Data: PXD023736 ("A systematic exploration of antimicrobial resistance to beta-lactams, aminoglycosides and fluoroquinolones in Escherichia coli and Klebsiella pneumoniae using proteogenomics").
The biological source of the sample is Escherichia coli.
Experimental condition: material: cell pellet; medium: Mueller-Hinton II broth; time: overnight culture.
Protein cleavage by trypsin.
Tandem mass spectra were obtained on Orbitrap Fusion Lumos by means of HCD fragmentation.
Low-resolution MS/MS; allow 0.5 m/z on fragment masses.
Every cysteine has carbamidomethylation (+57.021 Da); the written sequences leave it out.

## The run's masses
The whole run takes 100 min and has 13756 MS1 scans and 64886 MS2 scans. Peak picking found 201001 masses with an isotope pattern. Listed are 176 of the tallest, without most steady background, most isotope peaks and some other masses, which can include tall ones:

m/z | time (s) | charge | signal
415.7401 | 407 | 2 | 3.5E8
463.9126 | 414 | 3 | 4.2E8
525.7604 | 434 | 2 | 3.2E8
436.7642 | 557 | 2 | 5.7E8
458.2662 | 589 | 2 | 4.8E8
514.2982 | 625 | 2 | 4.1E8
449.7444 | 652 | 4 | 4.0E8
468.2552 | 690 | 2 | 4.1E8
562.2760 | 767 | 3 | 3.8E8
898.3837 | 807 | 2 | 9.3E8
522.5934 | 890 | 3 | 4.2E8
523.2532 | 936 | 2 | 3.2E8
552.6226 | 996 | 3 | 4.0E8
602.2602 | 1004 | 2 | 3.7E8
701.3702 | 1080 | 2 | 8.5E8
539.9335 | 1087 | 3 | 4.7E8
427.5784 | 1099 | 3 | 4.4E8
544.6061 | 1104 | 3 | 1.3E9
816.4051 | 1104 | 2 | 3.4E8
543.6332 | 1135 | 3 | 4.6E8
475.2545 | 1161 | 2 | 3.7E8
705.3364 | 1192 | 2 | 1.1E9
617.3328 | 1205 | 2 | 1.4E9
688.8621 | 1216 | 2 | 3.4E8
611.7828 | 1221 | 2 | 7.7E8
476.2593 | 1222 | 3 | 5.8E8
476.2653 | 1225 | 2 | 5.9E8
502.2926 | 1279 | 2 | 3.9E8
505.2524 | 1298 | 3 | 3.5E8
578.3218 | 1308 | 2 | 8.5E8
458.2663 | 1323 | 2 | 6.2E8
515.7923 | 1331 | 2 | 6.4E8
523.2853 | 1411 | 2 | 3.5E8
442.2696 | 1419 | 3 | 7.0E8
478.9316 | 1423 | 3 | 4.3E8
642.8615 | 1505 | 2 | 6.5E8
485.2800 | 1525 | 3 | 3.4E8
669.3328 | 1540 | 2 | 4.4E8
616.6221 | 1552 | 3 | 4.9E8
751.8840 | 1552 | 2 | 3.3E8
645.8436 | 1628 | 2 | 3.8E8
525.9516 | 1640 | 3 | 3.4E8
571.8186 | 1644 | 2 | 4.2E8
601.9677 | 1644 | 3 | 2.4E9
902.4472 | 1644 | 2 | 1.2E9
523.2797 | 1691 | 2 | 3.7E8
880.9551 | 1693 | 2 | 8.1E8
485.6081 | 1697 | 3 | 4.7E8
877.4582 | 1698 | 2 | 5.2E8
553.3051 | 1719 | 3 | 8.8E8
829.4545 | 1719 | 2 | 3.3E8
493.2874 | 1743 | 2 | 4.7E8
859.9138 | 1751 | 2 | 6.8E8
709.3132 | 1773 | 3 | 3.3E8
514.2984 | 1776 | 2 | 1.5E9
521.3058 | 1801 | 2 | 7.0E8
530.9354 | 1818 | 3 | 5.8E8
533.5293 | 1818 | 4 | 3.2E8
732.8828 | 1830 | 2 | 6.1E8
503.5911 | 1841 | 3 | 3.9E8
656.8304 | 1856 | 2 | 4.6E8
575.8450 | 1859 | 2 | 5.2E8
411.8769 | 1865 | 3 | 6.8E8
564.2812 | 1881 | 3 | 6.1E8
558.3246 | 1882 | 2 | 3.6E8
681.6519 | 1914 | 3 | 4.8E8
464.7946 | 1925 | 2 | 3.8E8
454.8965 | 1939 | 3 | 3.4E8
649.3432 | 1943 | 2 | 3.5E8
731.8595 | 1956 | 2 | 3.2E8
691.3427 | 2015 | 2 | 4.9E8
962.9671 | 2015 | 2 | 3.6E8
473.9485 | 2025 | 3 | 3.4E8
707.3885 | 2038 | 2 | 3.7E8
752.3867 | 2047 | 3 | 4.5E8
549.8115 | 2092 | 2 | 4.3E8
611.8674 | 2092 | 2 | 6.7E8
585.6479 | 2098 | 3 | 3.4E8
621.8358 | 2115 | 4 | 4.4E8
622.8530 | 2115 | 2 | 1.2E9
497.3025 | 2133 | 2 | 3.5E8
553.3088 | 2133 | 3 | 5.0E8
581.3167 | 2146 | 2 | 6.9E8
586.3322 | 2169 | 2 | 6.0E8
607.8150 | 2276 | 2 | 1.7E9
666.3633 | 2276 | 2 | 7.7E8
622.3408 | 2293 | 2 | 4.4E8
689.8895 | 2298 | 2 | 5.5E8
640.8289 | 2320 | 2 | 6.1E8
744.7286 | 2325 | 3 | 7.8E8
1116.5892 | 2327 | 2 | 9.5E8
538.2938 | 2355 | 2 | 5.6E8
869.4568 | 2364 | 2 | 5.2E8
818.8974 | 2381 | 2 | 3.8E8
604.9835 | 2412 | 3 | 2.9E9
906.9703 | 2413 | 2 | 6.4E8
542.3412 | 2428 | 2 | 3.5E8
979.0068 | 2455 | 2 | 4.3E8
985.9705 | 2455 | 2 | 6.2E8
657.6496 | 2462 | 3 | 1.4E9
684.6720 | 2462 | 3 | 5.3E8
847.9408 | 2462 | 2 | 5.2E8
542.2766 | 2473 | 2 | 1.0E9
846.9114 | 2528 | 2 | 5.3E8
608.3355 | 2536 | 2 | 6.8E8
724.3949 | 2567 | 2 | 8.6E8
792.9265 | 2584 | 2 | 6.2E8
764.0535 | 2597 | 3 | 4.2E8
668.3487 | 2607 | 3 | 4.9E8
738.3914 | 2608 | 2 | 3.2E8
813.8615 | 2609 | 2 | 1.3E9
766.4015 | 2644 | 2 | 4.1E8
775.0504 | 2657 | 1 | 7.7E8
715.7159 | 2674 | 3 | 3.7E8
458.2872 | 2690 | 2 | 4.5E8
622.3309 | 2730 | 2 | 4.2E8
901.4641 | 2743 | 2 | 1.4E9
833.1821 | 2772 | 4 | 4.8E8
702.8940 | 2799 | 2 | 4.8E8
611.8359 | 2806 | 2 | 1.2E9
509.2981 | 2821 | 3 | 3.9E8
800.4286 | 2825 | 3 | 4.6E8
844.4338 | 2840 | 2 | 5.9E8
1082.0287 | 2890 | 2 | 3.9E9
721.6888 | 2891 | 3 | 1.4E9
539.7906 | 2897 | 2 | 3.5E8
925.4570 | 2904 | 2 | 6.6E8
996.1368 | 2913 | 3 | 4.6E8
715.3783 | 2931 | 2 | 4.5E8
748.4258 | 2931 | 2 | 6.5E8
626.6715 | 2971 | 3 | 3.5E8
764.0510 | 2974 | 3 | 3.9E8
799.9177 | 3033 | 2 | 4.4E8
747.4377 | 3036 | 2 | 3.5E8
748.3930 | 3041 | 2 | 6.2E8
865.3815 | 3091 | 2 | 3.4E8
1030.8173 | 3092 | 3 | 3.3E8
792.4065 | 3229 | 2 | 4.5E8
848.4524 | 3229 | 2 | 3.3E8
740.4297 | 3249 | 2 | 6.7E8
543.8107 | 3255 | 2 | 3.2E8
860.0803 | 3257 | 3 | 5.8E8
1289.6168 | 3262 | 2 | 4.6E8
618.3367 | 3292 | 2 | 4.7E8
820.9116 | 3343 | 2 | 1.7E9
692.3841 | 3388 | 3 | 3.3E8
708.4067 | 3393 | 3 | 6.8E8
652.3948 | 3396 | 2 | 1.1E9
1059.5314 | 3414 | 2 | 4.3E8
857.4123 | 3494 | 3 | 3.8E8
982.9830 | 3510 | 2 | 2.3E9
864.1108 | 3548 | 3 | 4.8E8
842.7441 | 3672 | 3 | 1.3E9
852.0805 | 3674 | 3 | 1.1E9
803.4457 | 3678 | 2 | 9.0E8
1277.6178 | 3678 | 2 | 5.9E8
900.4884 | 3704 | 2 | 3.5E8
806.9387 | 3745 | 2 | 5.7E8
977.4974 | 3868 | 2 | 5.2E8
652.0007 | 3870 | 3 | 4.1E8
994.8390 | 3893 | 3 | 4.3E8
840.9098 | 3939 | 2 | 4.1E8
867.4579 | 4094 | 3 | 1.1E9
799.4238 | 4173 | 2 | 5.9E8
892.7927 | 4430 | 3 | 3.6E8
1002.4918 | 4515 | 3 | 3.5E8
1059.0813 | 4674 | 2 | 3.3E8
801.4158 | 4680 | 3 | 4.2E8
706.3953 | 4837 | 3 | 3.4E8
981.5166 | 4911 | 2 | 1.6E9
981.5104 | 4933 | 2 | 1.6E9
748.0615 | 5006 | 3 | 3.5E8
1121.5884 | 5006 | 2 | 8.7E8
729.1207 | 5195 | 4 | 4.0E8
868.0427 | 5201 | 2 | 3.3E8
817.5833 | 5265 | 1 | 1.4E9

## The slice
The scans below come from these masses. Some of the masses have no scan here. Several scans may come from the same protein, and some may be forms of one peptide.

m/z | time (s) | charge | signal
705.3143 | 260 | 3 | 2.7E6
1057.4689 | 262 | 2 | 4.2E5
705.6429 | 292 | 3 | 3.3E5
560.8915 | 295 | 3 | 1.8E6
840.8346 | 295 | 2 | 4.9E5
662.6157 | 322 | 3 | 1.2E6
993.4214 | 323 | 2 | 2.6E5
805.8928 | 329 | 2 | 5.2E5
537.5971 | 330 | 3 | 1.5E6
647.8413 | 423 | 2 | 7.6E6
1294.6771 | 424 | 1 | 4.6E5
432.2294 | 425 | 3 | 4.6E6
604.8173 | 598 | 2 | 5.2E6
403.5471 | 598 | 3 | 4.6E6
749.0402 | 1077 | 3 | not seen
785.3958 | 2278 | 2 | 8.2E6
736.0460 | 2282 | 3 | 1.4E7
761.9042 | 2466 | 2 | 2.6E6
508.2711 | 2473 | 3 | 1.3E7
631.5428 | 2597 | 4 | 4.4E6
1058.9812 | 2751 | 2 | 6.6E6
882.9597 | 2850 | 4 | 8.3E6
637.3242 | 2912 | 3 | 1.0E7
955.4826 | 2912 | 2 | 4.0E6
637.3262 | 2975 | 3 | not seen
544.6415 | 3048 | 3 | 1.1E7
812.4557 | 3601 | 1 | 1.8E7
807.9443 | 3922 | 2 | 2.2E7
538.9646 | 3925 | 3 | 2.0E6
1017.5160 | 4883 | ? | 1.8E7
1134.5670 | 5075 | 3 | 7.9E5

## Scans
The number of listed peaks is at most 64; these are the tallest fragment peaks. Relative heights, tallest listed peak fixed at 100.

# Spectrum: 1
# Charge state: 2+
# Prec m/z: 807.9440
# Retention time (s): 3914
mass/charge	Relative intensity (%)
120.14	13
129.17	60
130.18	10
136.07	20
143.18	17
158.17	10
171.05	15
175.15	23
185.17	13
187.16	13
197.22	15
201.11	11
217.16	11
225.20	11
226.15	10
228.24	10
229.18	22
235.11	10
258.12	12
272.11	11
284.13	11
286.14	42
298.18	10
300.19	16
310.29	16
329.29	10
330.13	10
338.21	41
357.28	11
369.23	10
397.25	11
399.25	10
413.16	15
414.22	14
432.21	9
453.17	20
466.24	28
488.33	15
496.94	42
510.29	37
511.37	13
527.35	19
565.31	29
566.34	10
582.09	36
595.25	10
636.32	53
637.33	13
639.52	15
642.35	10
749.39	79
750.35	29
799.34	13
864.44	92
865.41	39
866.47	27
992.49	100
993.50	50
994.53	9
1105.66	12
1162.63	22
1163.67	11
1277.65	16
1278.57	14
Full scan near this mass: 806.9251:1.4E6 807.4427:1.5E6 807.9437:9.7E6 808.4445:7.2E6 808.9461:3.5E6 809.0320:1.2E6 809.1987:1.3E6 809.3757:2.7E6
Possible identities:
1. (pyro)-QLIDGIKDLAVQYR [near certain, 99%]
Fragment annotation: 992.49 (y8+), 864.44 (y7+), 749.39 (y6+), 636.32 (y5+), 993.50 (y8+ 13C), 496.94 (y8++), 338.21 (y2+ or b3+), 865.41 (y7+ 13C), 510.29 (b5+), 582.09 (y10++), 750.35 (y6+ 13C), 565.31 (y4+), 466.24 (y3+), 175.15 (y1+), 1162.63 (y10+), 136.07 (Imm-Y), 453.17 (b4+), 1277.65 (y11+ or b12+), 310.29 (a3+), 197.22 (a2+), 639.52 (y11++ or b12++), 511.37 (b5+ 13C), 637.33 (y5+ 13C), 1105.66 (y9+), 1163.67 (y10+ 13C), 225.20 (b2+), 595.25 (a6+), 566.34 (y4+ 13C)

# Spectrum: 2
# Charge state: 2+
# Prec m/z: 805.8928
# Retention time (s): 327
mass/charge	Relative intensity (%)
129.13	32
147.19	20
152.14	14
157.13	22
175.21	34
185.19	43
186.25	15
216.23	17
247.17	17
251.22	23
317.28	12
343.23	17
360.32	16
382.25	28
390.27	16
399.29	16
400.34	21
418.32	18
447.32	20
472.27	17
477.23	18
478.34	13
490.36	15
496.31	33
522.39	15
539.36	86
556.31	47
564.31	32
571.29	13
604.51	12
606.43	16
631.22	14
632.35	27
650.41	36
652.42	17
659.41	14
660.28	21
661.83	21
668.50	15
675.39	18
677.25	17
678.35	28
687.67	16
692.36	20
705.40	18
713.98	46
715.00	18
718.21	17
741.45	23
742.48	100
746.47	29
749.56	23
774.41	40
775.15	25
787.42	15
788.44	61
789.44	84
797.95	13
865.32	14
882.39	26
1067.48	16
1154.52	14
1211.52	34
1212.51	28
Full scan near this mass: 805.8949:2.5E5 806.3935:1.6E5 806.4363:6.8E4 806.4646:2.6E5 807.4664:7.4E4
Possible identities:
1. LASQGSGKW(kyn)QSSGGEK [very likely, 90%]
Fragment annotation: 713.98 (y14++), 185.19 (b2+), 1211.52 (y12+), 564.31 (y6+), 129.13 (y1-H2O+), 1212.51 (y12+ 13C), 382.25 (b4-H2O+), 882.39 (y8+), 749.56 (y15++), 157.13 (a2+), 400.34 (b4+), 692.36 (y7+), 147.19 (y1+), 675.39 (y7-NH3+), 477.23 (y5+), 390.27 (y4+), 1067.48 (y10+), 606.43 (y12++), 668.50 (b14++), 1154.52 (y11+), 865.32 (y8-NH3+)

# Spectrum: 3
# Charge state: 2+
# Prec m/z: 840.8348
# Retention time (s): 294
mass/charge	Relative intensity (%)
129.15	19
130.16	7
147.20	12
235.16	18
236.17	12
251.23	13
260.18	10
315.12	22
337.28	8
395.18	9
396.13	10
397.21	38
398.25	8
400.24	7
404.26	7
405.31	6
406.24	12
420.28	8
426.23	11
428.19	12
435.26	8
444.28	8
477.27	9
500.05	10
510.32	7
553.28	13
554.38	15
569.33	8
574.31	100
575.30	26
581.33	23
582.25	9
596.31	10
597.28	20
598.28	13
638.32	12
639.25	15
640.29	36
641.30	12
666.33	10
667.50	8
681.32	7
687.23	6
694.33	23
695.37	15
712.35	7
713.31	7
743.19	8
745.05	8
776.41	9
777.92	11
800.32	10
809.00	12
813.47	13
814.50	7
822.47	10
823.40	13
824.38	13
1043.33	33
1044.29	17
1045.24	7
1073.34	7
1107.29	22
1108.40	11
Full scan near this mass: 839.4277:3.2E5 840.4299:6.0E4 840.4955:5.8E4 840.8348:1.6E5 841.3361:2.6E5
Possible identities:
1. KDGCM(ox)HCSDPGCLK [near certain, 99%]
Fragment annotation: 574.31 (y5+), 575.30 (y5+ 13C), 1107.29 (b9+), 129.15 (y1-H2O+), 554.38 (b9++), 147.20 (y1+), 1108.40 (b9+ 13C), 260.18 (y2+), 776.41 (y7+), 477.27 (y4+), 420.28 (y3+), 444.28 (b4-NH3+), 745.05 (b6+), 1073.34 (y9+)

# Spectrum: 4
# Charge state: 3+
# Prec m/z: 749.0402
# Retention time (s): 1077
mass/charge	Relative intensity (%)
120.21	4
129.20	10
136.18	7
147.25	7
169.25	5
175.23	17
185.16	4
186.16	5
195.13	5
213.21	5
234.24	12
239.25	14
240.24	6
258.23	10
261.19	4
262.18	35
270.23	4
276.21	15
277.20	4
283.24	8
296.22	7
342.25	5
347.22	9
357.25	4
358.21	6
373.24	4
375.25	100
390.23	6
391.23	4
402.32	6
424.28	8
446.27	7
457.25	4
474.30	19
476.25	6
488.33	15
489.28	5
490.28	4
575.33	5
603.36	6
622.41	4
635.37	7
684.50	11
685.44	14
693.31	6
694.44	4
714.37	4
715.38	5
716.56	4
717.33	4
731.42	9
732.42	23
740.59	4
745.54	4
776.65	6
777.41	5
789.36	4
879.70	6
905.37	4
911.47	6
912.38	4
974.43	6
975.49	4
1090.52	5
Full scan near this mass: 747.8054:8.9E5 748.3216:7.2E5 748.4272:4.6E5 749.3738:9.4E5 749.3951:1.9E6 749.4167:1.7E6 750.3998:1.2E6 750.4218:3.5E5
Possible identities:
1. THGQPATPSTIGKEM(ox)ANVAYR [near certain, 99%]
Fragment annotation: 175.23 (y1+), 239.25 (b2+), 347.22 (b7++ or y6++), 424.28 (b4+), 136.18 (Imm-Y), 296.22 (b3+), 622.41 (y5+)

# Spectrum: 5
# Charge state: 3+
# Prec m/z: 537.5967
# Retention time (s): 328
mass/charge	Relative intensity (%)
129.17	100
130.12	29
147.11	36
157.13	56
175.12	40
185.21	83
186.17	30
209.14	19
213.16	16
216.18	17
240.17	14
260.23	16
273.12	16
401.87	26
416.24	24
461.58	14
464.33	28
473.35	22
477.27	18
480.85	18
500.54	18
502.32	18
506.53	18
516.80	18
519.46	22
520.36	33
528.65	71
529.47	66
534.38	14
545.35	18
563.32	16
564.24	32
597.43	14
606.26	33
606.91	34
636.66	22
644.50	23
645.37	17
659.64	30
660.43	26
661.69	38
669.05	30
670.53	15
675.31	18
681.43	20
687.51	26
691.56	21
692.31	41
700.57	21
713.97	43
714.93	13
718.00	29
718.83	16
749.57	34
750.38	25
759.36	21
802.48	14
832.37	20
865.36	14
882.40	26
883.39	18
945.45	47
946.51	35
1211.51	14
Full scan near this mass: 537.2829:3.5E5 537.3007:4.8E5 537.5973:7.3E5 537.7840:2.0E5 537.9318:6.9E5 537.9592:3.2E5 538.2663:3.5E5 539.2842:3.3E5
The same neutral mass as scan 2, at another charge and at about the same time. The peaks in common include scan 2's y5+, y6+, y7+, y8+, y12+, y12++, y14++ and y15++.
Possible identities:
1. LASQGSGKW(kyn)QSSGGEK [very likely, 90%]
Fragment annotation: 129.17 (y1-H2O+), 185.21 (b2+), 157.13 (a2+), 713.97 (y14++), 692.31 (y7+), 147.11 (y1+), 749.57 (y15++), 606.26 (y12++), 564.24 (y6+), 882.40 (y8+), 675.31 (y7-NH3+), 883.39 (y8+ 13C), 477.27 (y5+), 670.53 (y13++), 597.43 (y12-H2O++), 534.38 (y10++), 1211.51 (y12+)

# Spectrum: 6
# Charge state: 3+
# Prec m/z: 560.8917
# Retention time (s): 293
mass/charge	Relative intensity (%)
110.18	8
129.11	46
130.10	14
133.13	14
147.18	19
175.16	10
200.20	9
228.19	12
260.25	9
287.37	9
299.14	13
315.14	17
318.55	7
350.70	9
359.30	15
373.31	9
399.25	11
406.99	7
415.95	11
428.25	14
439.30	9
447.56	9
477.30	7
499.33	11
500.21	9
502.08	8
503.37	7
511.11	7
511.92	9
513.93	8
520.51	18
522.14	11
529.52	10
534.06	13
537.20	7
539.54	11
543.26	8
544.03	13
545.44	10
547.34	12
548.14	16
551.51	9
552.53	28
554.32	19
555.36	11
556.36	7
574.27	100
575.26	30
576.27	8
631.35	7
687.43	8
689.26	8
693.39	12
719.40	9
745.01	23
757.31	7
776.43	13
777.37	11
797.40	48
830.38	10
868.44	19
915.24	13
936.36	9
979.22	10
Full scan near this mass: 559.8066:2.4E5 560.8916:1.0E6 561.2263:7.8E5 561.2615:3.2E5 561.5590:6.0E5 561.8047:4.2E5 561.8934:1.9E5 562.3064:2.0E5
The same neutral mass as scan 3, at another charge and at about the same time. Shared peaks include that scan's b9++, y1+, y2+, y4+, y5+ and y7+.
Possible identities:
1. KDGCM(ox)HCSDPGCLK [near certain, 99%]
Fragment annotation: 574.27 (y5+), 129.11 (y1-H2O+), 575.26 (y5+ 13C), 147.18 (y1+), 554.32 (b9++), 776.43 (y7+), 373.31 (b6++), 260.25 (y2+), 719.40 (y12++), 936.36 (y8+), 110.18 (Imm-H), 689.26 (y6+), 477.30 (y4+), 631.35 (b11++), 537.20 (y9++)

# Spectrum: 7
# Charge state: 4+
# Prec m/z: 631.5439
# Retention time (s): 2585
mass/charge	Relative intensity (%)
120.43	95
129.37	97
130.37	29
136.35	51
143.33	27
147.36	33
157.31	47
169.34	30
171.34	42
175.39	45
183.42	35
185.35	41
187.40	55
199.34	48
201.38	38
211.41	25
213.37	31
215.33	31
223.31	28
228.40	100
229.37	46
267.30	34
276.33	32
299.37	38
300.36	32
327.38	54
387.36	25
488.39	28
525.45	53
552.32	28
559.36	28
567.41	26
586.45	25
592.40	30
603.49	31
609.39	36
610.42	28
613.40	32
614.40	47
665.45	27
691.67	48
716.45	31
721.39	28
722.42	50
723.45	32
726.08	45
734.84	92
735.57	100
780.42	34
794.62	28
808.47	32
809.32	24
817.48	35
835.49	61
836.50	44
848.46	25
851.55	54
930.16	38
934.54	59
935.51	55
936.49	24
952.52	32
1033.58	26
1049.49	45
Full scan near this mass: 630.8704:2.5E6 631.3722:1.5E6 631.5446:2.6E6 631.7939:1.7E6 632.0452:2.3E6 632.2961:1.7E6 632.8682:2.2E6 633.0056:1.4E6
Possible identities:
1. SYRGQETLDRFDFQDLM(ox)EEK [near certain, 99%]
Fragment annotation: 734.84 (b12++), 851.55 (y13++), 930.16 (b15++), 780.42 (y6+), 147.36 (y1+), 808.47 (b13++), 276.33 (y2+), 592.40 (b5+), 721.39 (b6+), 552.32 (y4+), 665.45 (y5+), 1033.58 (b9-NH3+)

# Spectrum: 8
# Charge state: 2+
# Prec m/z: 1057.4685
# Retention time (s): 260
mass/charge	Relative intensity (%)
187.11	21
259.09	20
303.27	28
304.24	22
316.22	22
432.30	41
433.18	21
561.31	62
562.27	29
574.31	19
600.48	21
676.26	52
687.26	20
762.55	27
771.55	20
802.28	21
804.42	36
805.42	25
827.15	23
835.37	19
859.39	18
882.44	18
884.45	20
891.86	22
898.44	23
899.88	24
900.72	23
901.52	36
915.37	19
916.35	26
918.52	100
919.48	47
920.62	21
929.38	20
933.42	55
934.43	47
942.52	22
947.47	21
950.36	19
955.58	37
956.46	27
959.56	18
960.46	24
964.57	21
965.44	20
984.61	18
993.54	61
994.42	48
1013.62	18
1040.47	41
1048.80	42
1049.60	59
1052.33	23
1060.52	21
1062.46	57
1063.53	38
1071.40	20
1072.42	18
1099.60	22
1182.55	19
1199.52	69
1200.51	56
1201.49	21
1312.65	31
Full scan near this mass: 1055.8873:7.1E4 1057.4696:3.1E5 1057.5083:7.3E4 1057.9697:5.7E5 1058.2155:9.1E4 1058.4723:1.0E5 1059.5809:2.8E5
Possible identities:
1. ADEEENNLHEEKDEERK [near certain, 99%]
Fragment annotation: 1199.52 (y9+), 561.31 (y4+), 1062.46 (y8+), 1200.51 (y9+ 13C), 933.42 (y7+), 676.26 (y5+), 1048.80 (precursor-H2O++), 432.30 (y3+), 1063.53 (y8+ 13C), 804.42 (y6+), 1312.65 (y10+), 562.27 (y4+ 13C), 303.27 (y2+), 916.35 (y7-NH3+), 899.88 (y14++), 898.44 (b8-NH3+), 1052.33 (b9+), 316.22 (b3+), 964.57 (y15++), 600.48 (y9++), 187.11 (b2+), 802.28 (b7+), 835.37 (y13++), 574.31 (b5+), 915.37 (b8+), 1182.55 (y9-NH3+), 984.61 (b16++)

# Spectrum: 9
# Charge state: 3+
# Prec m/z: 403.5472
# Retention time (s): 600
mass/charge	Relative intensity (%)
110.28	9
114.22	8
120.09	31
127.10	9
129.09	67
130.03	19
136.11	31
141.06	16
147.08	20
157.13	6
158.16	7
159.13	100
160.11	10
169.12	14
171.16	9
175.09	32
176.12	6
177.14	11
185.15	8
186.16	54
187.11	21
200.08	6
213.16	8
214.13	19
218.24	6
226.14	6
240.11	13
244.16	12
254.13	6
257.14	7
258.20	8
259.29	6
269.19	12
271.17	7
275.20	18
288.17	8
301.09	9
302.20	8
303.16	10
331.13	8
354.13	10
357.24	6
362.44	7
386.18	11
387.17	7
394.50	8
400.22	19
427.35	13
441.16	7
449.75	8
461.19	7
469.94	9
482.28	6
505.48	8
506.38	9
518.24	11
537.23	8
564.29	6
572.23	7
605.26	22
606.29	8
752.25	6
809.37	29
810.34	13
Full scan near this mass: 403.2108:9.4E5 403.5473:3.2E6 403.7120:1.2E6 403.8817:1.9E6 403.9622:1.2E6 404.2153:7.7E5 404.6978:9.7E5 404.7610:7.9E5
Possible identities:
1. SVNVGFSGGEKK [near certain, 99%]
Fragment annotation: 159.13 (a2+), 129.09 (y1-H2O+), 120.09 (Imm-F), 809.37 (y8+), 605.26 (y6+), 147.08 (y1+), 400.22 (b4+), 275.20 (y2+), 169.12 (b2-H2O+), 810.34 (y8+ 13C), 386.18 (y3-H2O+), 518.24 (y5+), 301.09 (b3+), 258.20 (y2-NH3+), 606.29 (y6+ 13C), 461.19 (y4+), 257.14 (y2-H2O+), 752.25 (y7+)

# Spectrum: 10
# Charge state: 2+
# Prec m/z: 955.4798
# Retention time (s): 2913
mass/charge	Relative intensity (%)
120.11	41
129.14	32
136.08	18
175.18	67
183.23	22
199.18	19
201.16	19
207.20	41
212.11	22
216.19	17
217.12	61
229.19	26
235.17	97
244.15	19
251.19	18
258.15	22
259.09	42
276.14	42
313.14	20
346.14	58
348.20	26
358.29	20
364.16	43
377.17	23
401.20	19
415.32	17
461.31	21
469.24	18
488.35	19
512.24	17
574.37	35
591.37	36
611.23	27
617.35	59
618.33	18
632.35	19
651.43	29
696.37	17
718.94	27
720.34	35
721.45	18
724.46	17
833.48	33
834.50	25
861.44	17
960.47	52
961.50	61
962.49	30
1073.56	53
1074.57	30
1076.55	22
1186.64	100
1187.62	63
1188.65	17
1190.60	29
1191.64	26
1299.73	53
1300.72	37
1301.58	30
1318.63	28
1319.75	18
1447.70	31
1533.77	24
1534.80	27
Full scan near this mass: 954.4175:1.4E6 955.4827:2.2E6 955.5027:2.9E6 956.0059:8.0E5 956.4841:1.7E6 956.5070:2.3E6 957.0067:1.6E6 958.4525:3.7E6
Possible identities:
1. FSEVEQNDKLEW(kyn)LIR [very likely, 90%]
Fragment annotation: 235.17 (b2+), 175.18 (y1+), 217.12 (b2-H2O+), 961.50 (y7+), 346.14 (b3-H2O+), 364.16 (b3+), 207.20 (a2+), 591.37 (y4+), 574.37 (b5-H2O+ or y4-NH3+), 720.34 (b6+ or y5+), 833.48 (y6+), 1447.70 (y11+), 962.49 (y7+ 13C), 1190.60 (b10+ or y9+), 1318.63 (y10+), 1076.55 (y8+), 401.20 (y3+), 724.46 (y11++)

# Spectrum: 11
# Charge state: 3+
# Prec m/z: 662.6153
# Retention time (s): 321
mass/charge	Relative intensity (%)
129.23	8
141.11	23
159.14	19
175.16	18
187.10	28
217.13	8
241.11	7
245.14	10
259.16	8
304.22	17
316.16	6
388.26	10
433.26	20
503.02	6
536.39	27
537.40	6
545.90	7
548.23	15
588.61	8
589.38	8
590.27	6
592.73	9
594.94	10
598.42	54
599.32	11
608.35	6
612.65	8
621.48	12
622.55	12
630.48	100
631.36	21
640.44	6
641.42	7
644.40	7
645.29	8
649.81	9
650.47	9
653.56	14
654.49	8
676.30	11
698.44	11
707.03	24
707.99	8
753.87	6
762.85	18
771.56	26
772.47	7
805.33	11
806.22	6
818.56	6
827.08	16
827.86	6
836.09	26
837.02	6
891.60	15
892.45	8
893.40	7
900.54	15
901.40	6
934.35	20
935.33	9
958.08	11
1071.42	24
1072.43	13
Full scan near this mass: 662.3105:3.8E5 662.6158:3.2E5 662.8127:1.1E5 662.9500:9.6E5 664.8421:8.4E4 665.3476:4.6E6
Relative to scan 8, this peptide measures about 128.10 Da lighter. Shared peaks include scan 8's b2+ and b3+. Shifted by that mass: scan 8's y2+ to 175.16 (y1+ here), y3+ to 304.22 (y2+ here), y4+ to 433.26 (y3+ here), y5+ to 548.23 (y4+ here), y6+ to 676.30 (y5+ here).
Possible identities:
1. ADEEENNLHEEKDEER [near certain, 99%]
Fragment annotation: 187.10 (b2+), 536.39 (y8++), 836.09 (y13++), 771.56 (y12++), 1071.42 (y8+), 707.03 (y11++), 433.26 (y3+), 934.35 (y7+), 159.14 (a2+), 175.16 (y1+), 304.22 (y2+), 827.08 (y13-H2O++), 891.60 (y14-H2O++), 900.54 (y14++), 548.23 (y4+), 1072.43 (y8+ 13C), 958.08 (y15++), 676.30 (y5+), 805.33 (y6+), 649.81 (y10++), 935.33 (y7+ 13C), 592.73 (y9++), 217.13 (y3++), 316.16 (b3+), 806.22 (y6+ 13C)

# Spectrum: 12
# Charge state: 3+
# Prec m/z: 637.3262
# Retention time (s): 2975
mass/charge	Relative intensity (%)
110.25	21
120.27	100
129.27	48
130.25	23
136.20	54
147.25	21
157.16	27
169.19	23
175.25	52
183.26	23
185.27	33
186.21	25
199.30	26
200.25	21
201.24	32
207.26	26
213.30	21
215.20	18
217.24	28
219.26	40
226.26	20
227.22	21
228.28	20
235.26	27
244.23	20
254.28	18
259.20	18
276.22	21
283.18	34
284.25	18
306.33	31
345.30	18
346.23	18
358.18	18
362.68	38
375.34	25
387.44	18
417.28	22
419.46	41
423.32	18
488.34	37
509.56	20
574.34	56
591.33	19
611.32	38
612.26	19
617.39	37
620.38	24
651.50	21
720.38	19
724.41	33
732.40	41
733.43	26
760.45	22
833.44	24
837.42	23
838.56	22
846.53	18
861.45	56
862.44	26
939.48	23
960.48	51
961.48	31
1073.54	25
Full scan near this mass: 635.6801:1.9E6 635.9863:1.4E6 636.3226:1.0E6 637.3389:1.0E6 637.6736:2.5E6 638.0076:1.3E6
The same neutral mass as scan 10, at another charge. The peaks in common include scan 10's b2+, y1+, y4+, y6+ and y11++.
Possible identities:
1. FSEVEQNDKLEW(kyn)LIR [very likely, 85%]
Fragment annotation: 120.27 (Imm-F), 574.34 (b5-H2O+ or y4-NH3+), 175.25 (y1+), 724.41 (y11++), 201.24 (y3++), 217.24 (b2-H2O+), 157.16 (y1-H2O+), 235.26 (b2+), 207.26 (a2+), 833.44 (y6+), 591.33 (y4+), 720.38 (b6+ or y5+)

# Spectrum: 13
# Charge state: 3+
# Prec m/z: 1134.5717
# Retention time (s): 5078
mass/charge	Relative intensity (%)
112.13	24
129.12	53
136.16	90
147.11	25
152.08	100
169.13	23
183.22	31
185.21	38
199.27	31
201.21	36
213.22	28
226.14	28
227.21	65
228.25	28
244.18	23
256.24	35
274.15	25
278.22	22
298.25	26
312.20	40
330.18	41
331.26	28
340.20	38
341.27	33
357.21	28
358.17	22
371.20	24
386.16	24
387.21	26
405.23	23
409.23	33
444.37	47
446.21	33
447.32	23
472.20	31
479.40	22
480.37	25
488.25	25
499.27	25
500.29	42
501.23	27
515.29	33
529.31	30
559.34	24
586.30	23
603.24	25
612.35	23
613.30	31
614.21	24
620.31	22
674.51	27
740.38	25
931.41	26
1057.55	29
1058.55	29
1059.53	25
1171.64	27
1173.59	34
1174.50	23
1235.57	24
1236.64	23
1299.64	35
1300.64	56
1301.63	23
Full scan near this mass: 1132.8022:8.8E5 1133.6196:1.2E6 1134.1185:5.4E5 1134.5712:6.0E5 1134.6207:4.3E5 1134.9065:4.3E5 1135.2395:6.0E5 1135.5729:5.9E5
Possible identities:
1. RNDILQM(ox)AVLEPELCILDESDSGLDIDALK [very likely, 90%]
Fragment annotation: 136.16 (b2++), 129.12 (a1+ or y1-H2O+), 444.37 (b7++), 1299.64 (b11+), 446.21 (y4+), 529.31 (b9++), 1057.55 (b9+), 674.51 (y6+), 931.41 (y9+), 147.11 (y1+), 499.27 (b4+), 740.38 (b6+), 559.34 (y5+), 386.16 (b3+), 371.20 (b6++), 586.30 (b10++), 612.35 (b5+)

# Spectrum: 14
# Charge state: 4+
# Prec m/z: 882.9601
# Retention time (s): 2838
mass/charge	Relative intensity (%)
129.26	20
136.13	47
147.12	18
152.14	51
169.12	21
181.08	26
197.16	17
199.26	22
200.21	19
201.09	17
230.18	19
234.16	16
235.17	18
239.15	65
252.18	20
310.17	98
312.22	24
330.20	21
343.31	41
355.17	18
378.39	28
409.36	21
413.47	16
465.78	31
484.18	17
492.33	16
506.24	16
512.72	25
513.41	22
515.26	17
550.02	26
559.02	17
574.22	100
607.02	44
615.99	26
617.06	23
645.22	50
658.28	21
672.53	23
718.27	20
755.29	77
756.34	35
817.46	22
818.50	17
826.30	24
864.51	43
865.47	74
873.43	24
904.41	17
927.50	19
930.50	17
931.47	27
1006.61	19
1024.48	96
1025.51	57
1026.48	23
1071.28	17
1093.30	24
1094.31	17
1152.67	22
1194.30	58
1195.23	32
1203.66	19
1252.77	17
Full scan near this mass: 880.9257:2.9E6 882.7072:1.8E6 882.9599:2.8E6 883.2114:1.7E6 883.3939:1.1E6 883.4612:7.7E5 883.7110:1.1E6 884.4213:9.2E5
Possible identities:
1. AVTAHHTVLVSNIIGVERNEYTVPTAPAEDAPR at M+1 [likely, 70%]
2. AVTAHHTVLVSNIIGVERN(deam)EYTVPTAPAEDAPR [long shot, 10%]
Fragment annotation, assuming the first: 1024.48 (y10+), 755.29 (y7+), 1194.30 (b22-H2O++), 1025.51 (y10+ 13C), 136.13 (Imm-Y), 343.31 (y3+ or b4+), 756.34 (y7+ 13C), 465.78 (b9++), 378.39 (y7++), 615.99 (b12++), 512.72 (y10++), 1093.30 (y20++), 826.30 (y8+), 672.53 (b13++ or y18+++), 817.46 (b8+), 1152.67 (b21++), 658.28 (y6+), 409.36 (b8++), 718.27 (b7+), 1006.61 (b19++ or y10-H2O+), 927.50 (y9+), 1071.28 (b20++), 559.02 (b11++), 930.50 (b9+), 1252.77 (b23++), 515.26 (b10++)

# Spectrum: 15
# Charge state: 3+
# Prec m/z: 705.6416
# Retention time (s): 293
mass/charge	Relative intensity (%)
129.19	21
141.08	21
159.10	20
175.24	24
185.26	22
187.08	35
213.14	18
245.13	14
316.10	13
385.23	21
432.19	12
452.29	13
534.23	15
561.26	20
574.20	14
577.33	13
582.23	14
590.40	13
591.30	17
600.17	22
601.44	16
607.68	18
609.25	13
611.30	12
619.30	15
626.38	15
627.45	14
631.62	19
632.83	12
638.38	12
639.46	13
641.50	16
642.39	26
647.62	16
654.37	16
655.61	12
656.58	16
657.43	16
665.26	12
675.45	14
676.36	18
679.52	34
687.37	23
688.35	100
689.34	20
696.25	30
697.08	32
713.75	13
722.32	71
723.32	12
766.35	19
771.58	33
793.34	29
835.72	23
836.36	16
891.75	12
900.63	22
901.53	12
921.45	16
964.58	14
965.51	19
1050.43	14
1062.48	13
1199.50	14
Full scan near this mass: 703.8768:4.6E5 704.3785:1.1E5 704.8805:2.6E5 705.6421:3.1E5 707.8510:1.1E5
Relative to scan 8, this peptide measures about 0.98 Da heavier. Shared peaks include scan 8's b3+, b5+, y3+, y4+, y5+, y8+, y9+ and y9++.
Possible identities:
1. ADEEEN(deam)NLHEEKDEERK [very likely, 85%]
2. ADEEENN(deam)LHEEKDEERK [long shot, 10%]
Fragment annotation, assuming the first: 187.08 (b2+), 771.58 (y12++), 900.63 (y14++), 600.17 (y9++), 129.19 (y1-H2O+), 159.10 (a2+), 561.26 (y4+), 676.36 (y5+), 836.36 (y13++), 574.20 (b5+), 1199.50 (y9+), 1062.48 (y8+), 713.75 (y11++), 316.10 (b3+), 432.19 (y3+)

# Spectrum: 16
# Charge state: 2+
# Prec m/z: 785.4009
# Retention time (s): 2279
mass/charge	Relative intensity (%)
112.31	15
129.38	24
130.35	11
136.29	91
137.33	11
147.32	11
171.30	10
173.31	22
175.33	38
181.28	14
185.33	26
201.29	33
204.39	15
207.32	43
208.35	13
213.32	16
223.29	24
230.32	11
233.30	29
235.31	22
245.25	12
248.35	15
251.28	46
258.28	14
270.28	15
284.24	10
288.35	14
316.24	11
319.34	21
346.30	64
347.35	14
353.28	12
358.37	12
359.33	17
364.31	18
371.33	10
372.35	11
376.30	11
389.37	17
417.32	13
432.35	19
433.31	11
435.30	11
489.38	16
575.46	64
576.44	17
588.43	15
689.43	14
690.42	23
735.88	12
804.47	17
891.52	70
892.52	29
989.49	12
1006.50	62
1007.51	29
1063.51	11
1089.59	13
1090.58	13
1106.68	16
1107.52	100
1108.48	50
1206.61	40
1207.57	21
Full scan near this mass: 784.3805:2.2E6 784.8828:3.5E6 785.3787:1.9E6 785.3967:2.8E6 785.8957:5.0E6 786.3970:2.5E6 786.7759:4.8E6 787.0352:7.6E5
Possible identities: no reliable match

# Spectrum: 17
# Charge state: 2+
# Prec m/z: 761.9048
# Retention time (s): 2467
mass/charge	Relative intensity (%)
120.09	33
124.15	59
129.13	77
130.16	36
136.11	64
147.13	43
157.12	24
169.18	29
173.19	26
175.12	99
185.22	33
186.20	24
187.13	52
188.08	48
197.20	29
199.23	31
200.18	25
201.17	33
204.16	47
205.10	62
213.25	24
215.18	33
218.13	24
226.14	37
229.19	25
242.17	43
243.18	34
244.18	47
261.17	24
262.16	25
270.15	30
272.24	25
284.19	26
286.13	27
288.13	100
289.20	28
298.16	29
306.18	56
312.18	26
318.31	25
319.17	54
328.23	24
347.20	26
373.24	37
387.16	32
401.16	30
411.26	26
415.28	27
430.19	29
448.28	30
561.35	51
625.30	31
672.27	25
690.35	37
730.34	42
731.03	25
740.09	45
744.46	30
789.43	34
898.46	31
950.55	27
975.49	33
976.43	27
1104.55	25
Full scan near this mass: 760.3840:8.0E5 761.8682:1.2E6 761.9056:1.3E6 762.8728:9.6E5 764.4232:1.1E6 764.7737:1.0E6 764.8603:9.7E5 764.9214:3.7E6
Possible identities:
1. TARDEVILPYW(kyn)R [toss-up, 40%]
2. MSVIKMTDLDLAGK at M+1 [long shot, 5%]
Fragment annotation, assuming the first: 175.12 (y1+), 136.11 (Imm-Y), 625.30 (y4+), 898.46 (b8+), 950.55 (y7+), 312.18 (b3-NH3+), 347.20 (y2-H2O+), 173.19 (b2+), 672.27 (b6+), 157.12 (y1-H2O+)

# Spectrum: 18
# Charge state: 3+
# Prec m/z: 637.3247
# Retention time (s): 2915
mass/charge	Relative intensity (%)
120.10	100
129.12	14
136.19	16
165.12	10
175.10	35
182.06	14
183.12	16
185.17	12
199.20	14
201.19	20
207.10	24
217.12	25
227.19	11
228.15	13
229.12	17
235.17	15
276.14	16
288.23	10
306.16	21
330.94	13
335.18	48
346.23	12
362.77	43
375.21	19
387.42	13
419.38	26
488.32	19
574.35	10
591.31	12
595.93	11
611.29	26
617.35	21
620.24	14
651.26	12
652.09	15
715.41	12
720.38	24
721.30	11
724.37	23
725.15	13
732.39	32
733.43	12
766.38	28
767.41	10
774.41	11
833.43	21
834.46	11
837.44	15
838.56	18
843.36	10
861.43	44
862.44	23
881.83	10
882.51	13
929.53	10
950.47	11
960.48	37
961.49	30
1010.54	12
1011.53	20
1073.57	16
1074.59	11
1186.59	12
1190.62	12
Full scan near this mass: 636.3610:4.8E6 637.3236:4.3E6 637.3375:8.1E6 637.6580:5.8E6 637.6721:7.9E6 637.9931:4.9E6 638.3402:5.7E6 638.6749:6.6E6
The same precursor as scan 12. Shared peaks include that scan's b2+, y1+, y3++, y4+, y6+ and y11++.
Possible identities:
1. FSEVEQNDKLEW(kyn)LIR [very likely, 90%]
Fragment annotation: 120.10 (Imm-F), 175.10 (y1+), 217.12 (b2-H2O+), 207.10 (a2+), 720.38 (y5+), 724.37 (y11++), 833.43 (y6+), 201.19 (y3++), 838.56 (y13++), 235.17 (b2+), 591.31 (y4+), 1190.62 (y9+ or b10+), 834.46 (y6+ 13C), 721.30 (y5+ 13C), 595.93 (y9++ or b10++), 774.41 (y12++), 574.35 (y4-NH3+), 881.83 (y14++), 288.23 (y2+)

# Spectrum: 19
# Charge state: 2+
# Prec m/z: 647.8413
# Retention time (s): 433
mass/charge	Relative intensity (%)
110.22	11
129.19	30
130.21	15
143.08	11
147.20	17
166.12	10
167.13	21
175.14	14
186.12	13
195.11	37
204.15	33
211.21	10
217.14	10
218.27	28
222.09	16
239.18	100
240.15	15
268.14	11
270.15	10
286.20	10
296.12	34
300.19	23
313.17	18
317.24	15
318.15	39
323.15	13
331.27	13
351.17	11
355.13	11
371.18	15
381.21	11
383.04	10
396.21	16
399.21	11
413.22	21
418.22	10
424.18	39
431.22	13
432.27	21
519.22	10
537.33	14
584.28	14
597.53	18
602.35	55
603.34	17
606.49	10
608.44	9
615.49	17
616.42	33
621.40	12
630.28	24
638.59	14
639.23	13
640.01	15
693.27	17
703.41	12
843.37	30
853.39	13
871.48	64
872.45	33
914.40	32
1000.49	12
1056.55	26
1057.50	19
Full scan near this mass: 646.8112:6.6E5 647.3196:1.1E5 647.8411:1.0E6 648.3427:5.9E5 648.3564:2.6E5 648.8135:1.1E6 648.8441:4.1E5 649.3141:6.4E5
Relative to scan 4, the neutral mass is about 950.43 Da lighter. Recurring here: that scan's b2+, b3+ and b4+.
Possible identities:
1. THGQPATPSTIGK [near certain, 99%]
Fragment annotation: 239.18 (b2+), 871.48 (y9+), 602.35 (y6+), 424.18 (b4+), 296.12 (b3+), 204.15 (y2+), 872.45 (y9+ 13C), 129.19 (y1-H2O+), 1056.55 (y11+), 300.19 (y3-NH3+), 1057.50 (y11+ 13C), 597.53 (y12++), 147.20 (y1+), 693.27 (b7+), 603.34 (y6+ 13C), 396.21 (a4+), 317.24 (y3+), 186.12 (y2-H2O+), 703.41 (y7+), 268.14 (a3+), 418.22 (y4+)

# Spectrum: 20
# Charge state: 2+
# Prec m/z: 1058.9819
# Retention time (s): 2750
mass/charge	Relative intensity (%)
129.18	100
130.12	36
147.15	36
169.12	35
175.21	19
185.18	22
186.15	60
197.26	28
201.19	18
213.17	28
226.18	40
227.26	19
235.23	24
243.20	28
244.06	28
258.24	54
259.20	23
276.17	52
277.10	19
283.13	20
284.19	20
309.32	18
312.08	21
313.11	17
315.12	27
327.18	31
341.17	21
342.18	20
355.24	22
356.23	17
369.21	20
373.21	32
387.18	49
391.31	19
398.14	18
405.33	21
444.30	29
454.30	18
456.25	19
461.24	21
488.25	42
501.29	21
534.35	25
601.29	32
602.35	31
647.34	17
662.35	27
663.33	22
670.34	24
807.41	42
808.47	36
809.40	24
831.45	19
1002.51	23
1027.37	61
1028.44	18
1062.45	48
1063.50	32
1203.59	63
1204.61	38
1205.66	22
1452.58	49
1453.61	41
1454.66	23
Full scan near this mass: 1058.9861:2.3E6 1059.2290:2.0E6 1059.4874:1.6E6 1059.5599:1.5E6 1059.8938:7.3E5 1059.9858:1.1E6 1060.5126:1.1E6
Against scan 7, this peptide measures about 406.20 Da lighter. The peaks in common include that scan's y1+ and y2+. Shifted by that mass: that scan's b5+ to 186.15 (b2+ here), b6+ to 315.12 (b3+ here).
Possible identities:
1. GQETLDRFDFQDLM(ox)EEK [very likely, 90%]
Fragment annotation: 129.18 (y1-H2O+), 186.15 (b2+), 276.17 (y2+), 1452.58 (b12+), 1062.45 (b9+), 1453.61 (b12+ 13C), 147.15 (y1+), 169.12 (b2-NH3+), 1063.50 (b9+ 13C), 315.12 (b3+), 534.35 (y4-H2O+), 405.33 (y3+), 501.29 (a5+), 398.14 (b4-H2O+), 647.34 (y5-H2O+)

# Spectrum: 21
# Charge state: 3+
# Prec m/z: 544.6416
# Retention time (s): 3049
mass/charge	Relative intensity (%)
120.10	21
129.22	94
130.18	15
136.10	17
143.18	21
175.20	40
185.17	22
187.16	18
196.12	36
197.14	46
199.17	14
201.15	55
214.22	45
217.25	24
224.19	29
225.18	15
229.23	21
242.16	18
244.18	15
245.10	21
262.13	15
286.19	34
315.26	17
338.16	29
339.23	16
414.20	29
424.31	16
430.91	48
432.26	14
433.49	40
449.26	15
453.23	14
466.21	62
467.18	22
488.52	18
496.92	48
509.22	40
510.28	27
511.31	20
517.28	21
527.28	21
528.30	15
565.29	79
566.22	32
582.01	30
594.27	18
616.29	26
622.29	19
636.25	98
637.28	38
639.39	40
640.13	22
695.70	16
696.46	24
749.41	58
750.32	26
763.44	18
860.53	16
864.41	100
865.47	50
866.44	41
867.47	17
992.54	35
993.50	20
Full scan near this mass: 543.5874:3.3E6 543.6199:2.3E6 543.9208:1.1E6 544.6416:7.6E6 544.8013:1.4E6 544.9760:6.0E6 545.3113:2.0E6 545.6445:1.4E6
Relative to scan 1, this peptide measures about 17.03 Da heavier. The peaks in common include that scan's y3+, y4+, y5+, y6+, y7+, y8+, y8++ and y10++. Moved by the same mass: that scan's b2+ to 242.16, b5+ to 527.28.
Possible identities:
1. QLIDGIKDLAVQYR [near certain, 99%]
Fragment annotation: 864.41 (y7+), 636.25 (y5+), 565.29 (y4+), 466.21 (y3+), 749.41 (y6+), 865.47 (y7+ 13C), 496.92 (y8++), 214.22 (a2+), 509.22 (b5-H2O+), 639.39 (y11++), 175.20 (y1+), 637.28 (y5+ 13C), 992.54 (y8+), 566.22 (y4+ 13C), 582.01 (y10++), 338.16 (y2+), 224.19 (b2-H2O+), 750.32 (y6+ 13C), 467.18 (y3+ 13C), 527.28 (b5+), 993.50 (y8+ 13C), 622.29 (b6-H2O+), 242.16 (b2+), 136.10 (Imm-Y), 453.23 (b4-NH3+)

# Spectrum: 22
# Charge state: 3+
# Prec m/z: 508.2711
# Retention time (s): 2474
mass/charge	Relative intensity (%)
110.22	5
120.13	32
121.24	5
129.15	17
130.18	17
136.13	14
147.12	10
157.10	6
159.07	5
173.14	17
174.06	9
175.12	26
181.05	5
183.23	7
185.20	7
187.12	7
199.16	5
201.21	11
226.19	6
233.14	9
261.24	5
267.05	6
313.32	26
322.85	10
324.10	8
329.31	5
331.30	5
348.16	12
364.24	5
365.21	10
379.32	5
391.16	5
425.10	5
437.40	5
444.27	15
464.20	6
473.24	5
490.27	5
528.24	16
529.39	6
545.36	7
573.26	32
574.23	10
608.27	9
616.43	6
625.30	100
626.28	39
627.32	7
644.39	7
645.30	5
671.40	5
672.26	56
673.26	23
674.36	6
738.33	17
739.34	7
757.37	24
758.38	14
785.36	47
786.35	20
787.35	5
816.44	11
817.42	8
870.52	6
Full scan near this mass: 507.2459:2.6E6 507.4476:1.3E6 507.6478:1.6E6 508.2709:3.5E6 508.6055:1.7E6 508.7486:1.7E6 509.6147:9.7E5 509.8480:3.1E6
Possible identities:
1. TARDEVILPYW(kyn)R [very likely, 90%]
Fragment annotation: 625.30 (y4+), 672.26 (b6+), 785.36 (b7+), 626.28 (y4+ 13C), 573.26 (b5+), 313.32 (y4++), 175.12 (y1+), 673.26 (b6+ 13C), 786.35 (b7+ 13C), 738.33 (y5+), 173.14 (b2+), 528.24 (y3+), 444.27 (b4+), 136.13 (Imm-Y), 348.16 (y2-NH3+), 574.23 (b5+ 13C), 365.21 (y2+), 608.27 (y4-NH3+), 739.34 (y5+ 13C), 183.23 (y2++), 529.39 (y3+ 13C), 157.10 (y1-H2O+), 329.31 (b3+)

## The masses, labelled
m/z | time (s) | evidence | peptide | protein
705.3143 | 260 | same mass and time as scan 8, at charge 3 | ADEEENNLHEEKDEERK | fdoH
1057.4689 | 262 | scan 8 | ADEEENNLHEEKDEERK | fdoH
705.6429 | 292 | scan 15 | ADEEEN(deam)NLHEEKDEERK (site uncertain) | fdoH
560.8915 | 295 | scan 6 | KDGCM(ox)HCSDPGCLK | fdoH
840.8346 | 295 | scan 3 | KDGCM(ox)HCSDPGCLK | fdoH
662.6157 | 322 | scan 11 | ADEEENNLHEEKDEER | fdoH
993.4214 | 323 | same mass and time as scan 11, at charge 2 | ADEEENNLHEEKDEER | fdoH
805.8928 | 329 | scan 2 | LASQGSGKW(kyn)QSSGGEK | speA
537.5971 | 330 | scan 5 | LASQGSGKW(kyn)QSSGGEK | speA
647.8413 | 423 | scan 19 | THGQPATPSTIGK | purB
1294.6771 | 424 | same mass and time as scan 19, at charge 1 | THGQPATPSTIGK | purB
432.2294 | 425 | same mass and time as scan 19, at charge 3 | THGQPATPSTIGK | purB
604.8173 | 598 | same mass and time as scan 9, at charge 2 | SVNVGFSGGEKK | sufC
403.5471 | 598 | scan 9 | SVNVGFSGGEKK | sufC
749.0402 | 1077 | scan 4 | THGQPATPSTIGKEM(ox)ANVAYR | purB
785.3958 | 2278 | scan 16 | unlabelled | -
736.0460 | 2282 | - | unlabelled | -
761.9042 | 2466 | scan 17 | TARDEVILPYW(kyn)R (only a guess) | purB, if the peptide is right
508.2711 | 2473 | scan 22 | TARDEVILPYW(kyn)R | purB
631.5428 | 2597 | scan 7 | SYRGQETLDRFDFQDLM(ox)EEK | sufC
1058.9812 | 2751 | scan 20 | GQETLDRFDFQDLM(ox)EEK | sufC
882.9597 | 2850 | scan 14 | AVTAHHTVLVSNIIGVERNEYTVPTAPAEDAPR at M+1 (uncertain) | speA, if the peptide is right
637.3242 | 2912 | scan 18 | FSEVEQNDKLEW(kyn)LIR | fdoH
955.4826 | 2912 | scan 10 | FSEVEQNDKLEW(kyn)LIR | fdoH
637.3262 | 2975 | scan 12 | FSEVEQNDKLEW(kyn)LIR | fdoH
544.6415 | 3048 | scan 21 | QLIDGIKDLAVQYR | purB
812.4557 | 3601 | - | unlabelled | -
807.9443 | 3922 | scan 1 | (pyro)-QLIDGIKDLAVQYR | purB
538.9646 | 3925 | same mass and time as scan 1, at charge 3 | (pyro)-QLIDGIKDLAVQYR | purB
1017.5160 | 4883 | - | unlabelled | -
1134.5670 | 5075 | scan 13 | RNDILQM(ox)AVLEPELCILDESDSGLDIDALK | sufC

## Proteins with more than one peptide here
- Scans 1, 4, 19, 21 and 22: 4 peptides of Adenylosuccinate lyase (purB, P0AB89). These scans cover residues 137-162 and 170-190 of its 456 residues. Scan 17 may belong here too.
- Scans 3, 6, 8, 10, 11, 12, 15 and 18: 4 peptides of Formate dehydrogenase-O iron-sulfur subunit (fdoH, P0AAJ5). These scans cover residues 82-110 and 284-300 of its 300 residues.
- Scans 7, 9, 13 and 20: 4 peptides of Probable ATP-dependent transporter SufC (sufC, P77499). These scans cover residues 108-127 and 141-182 of its 248 residues.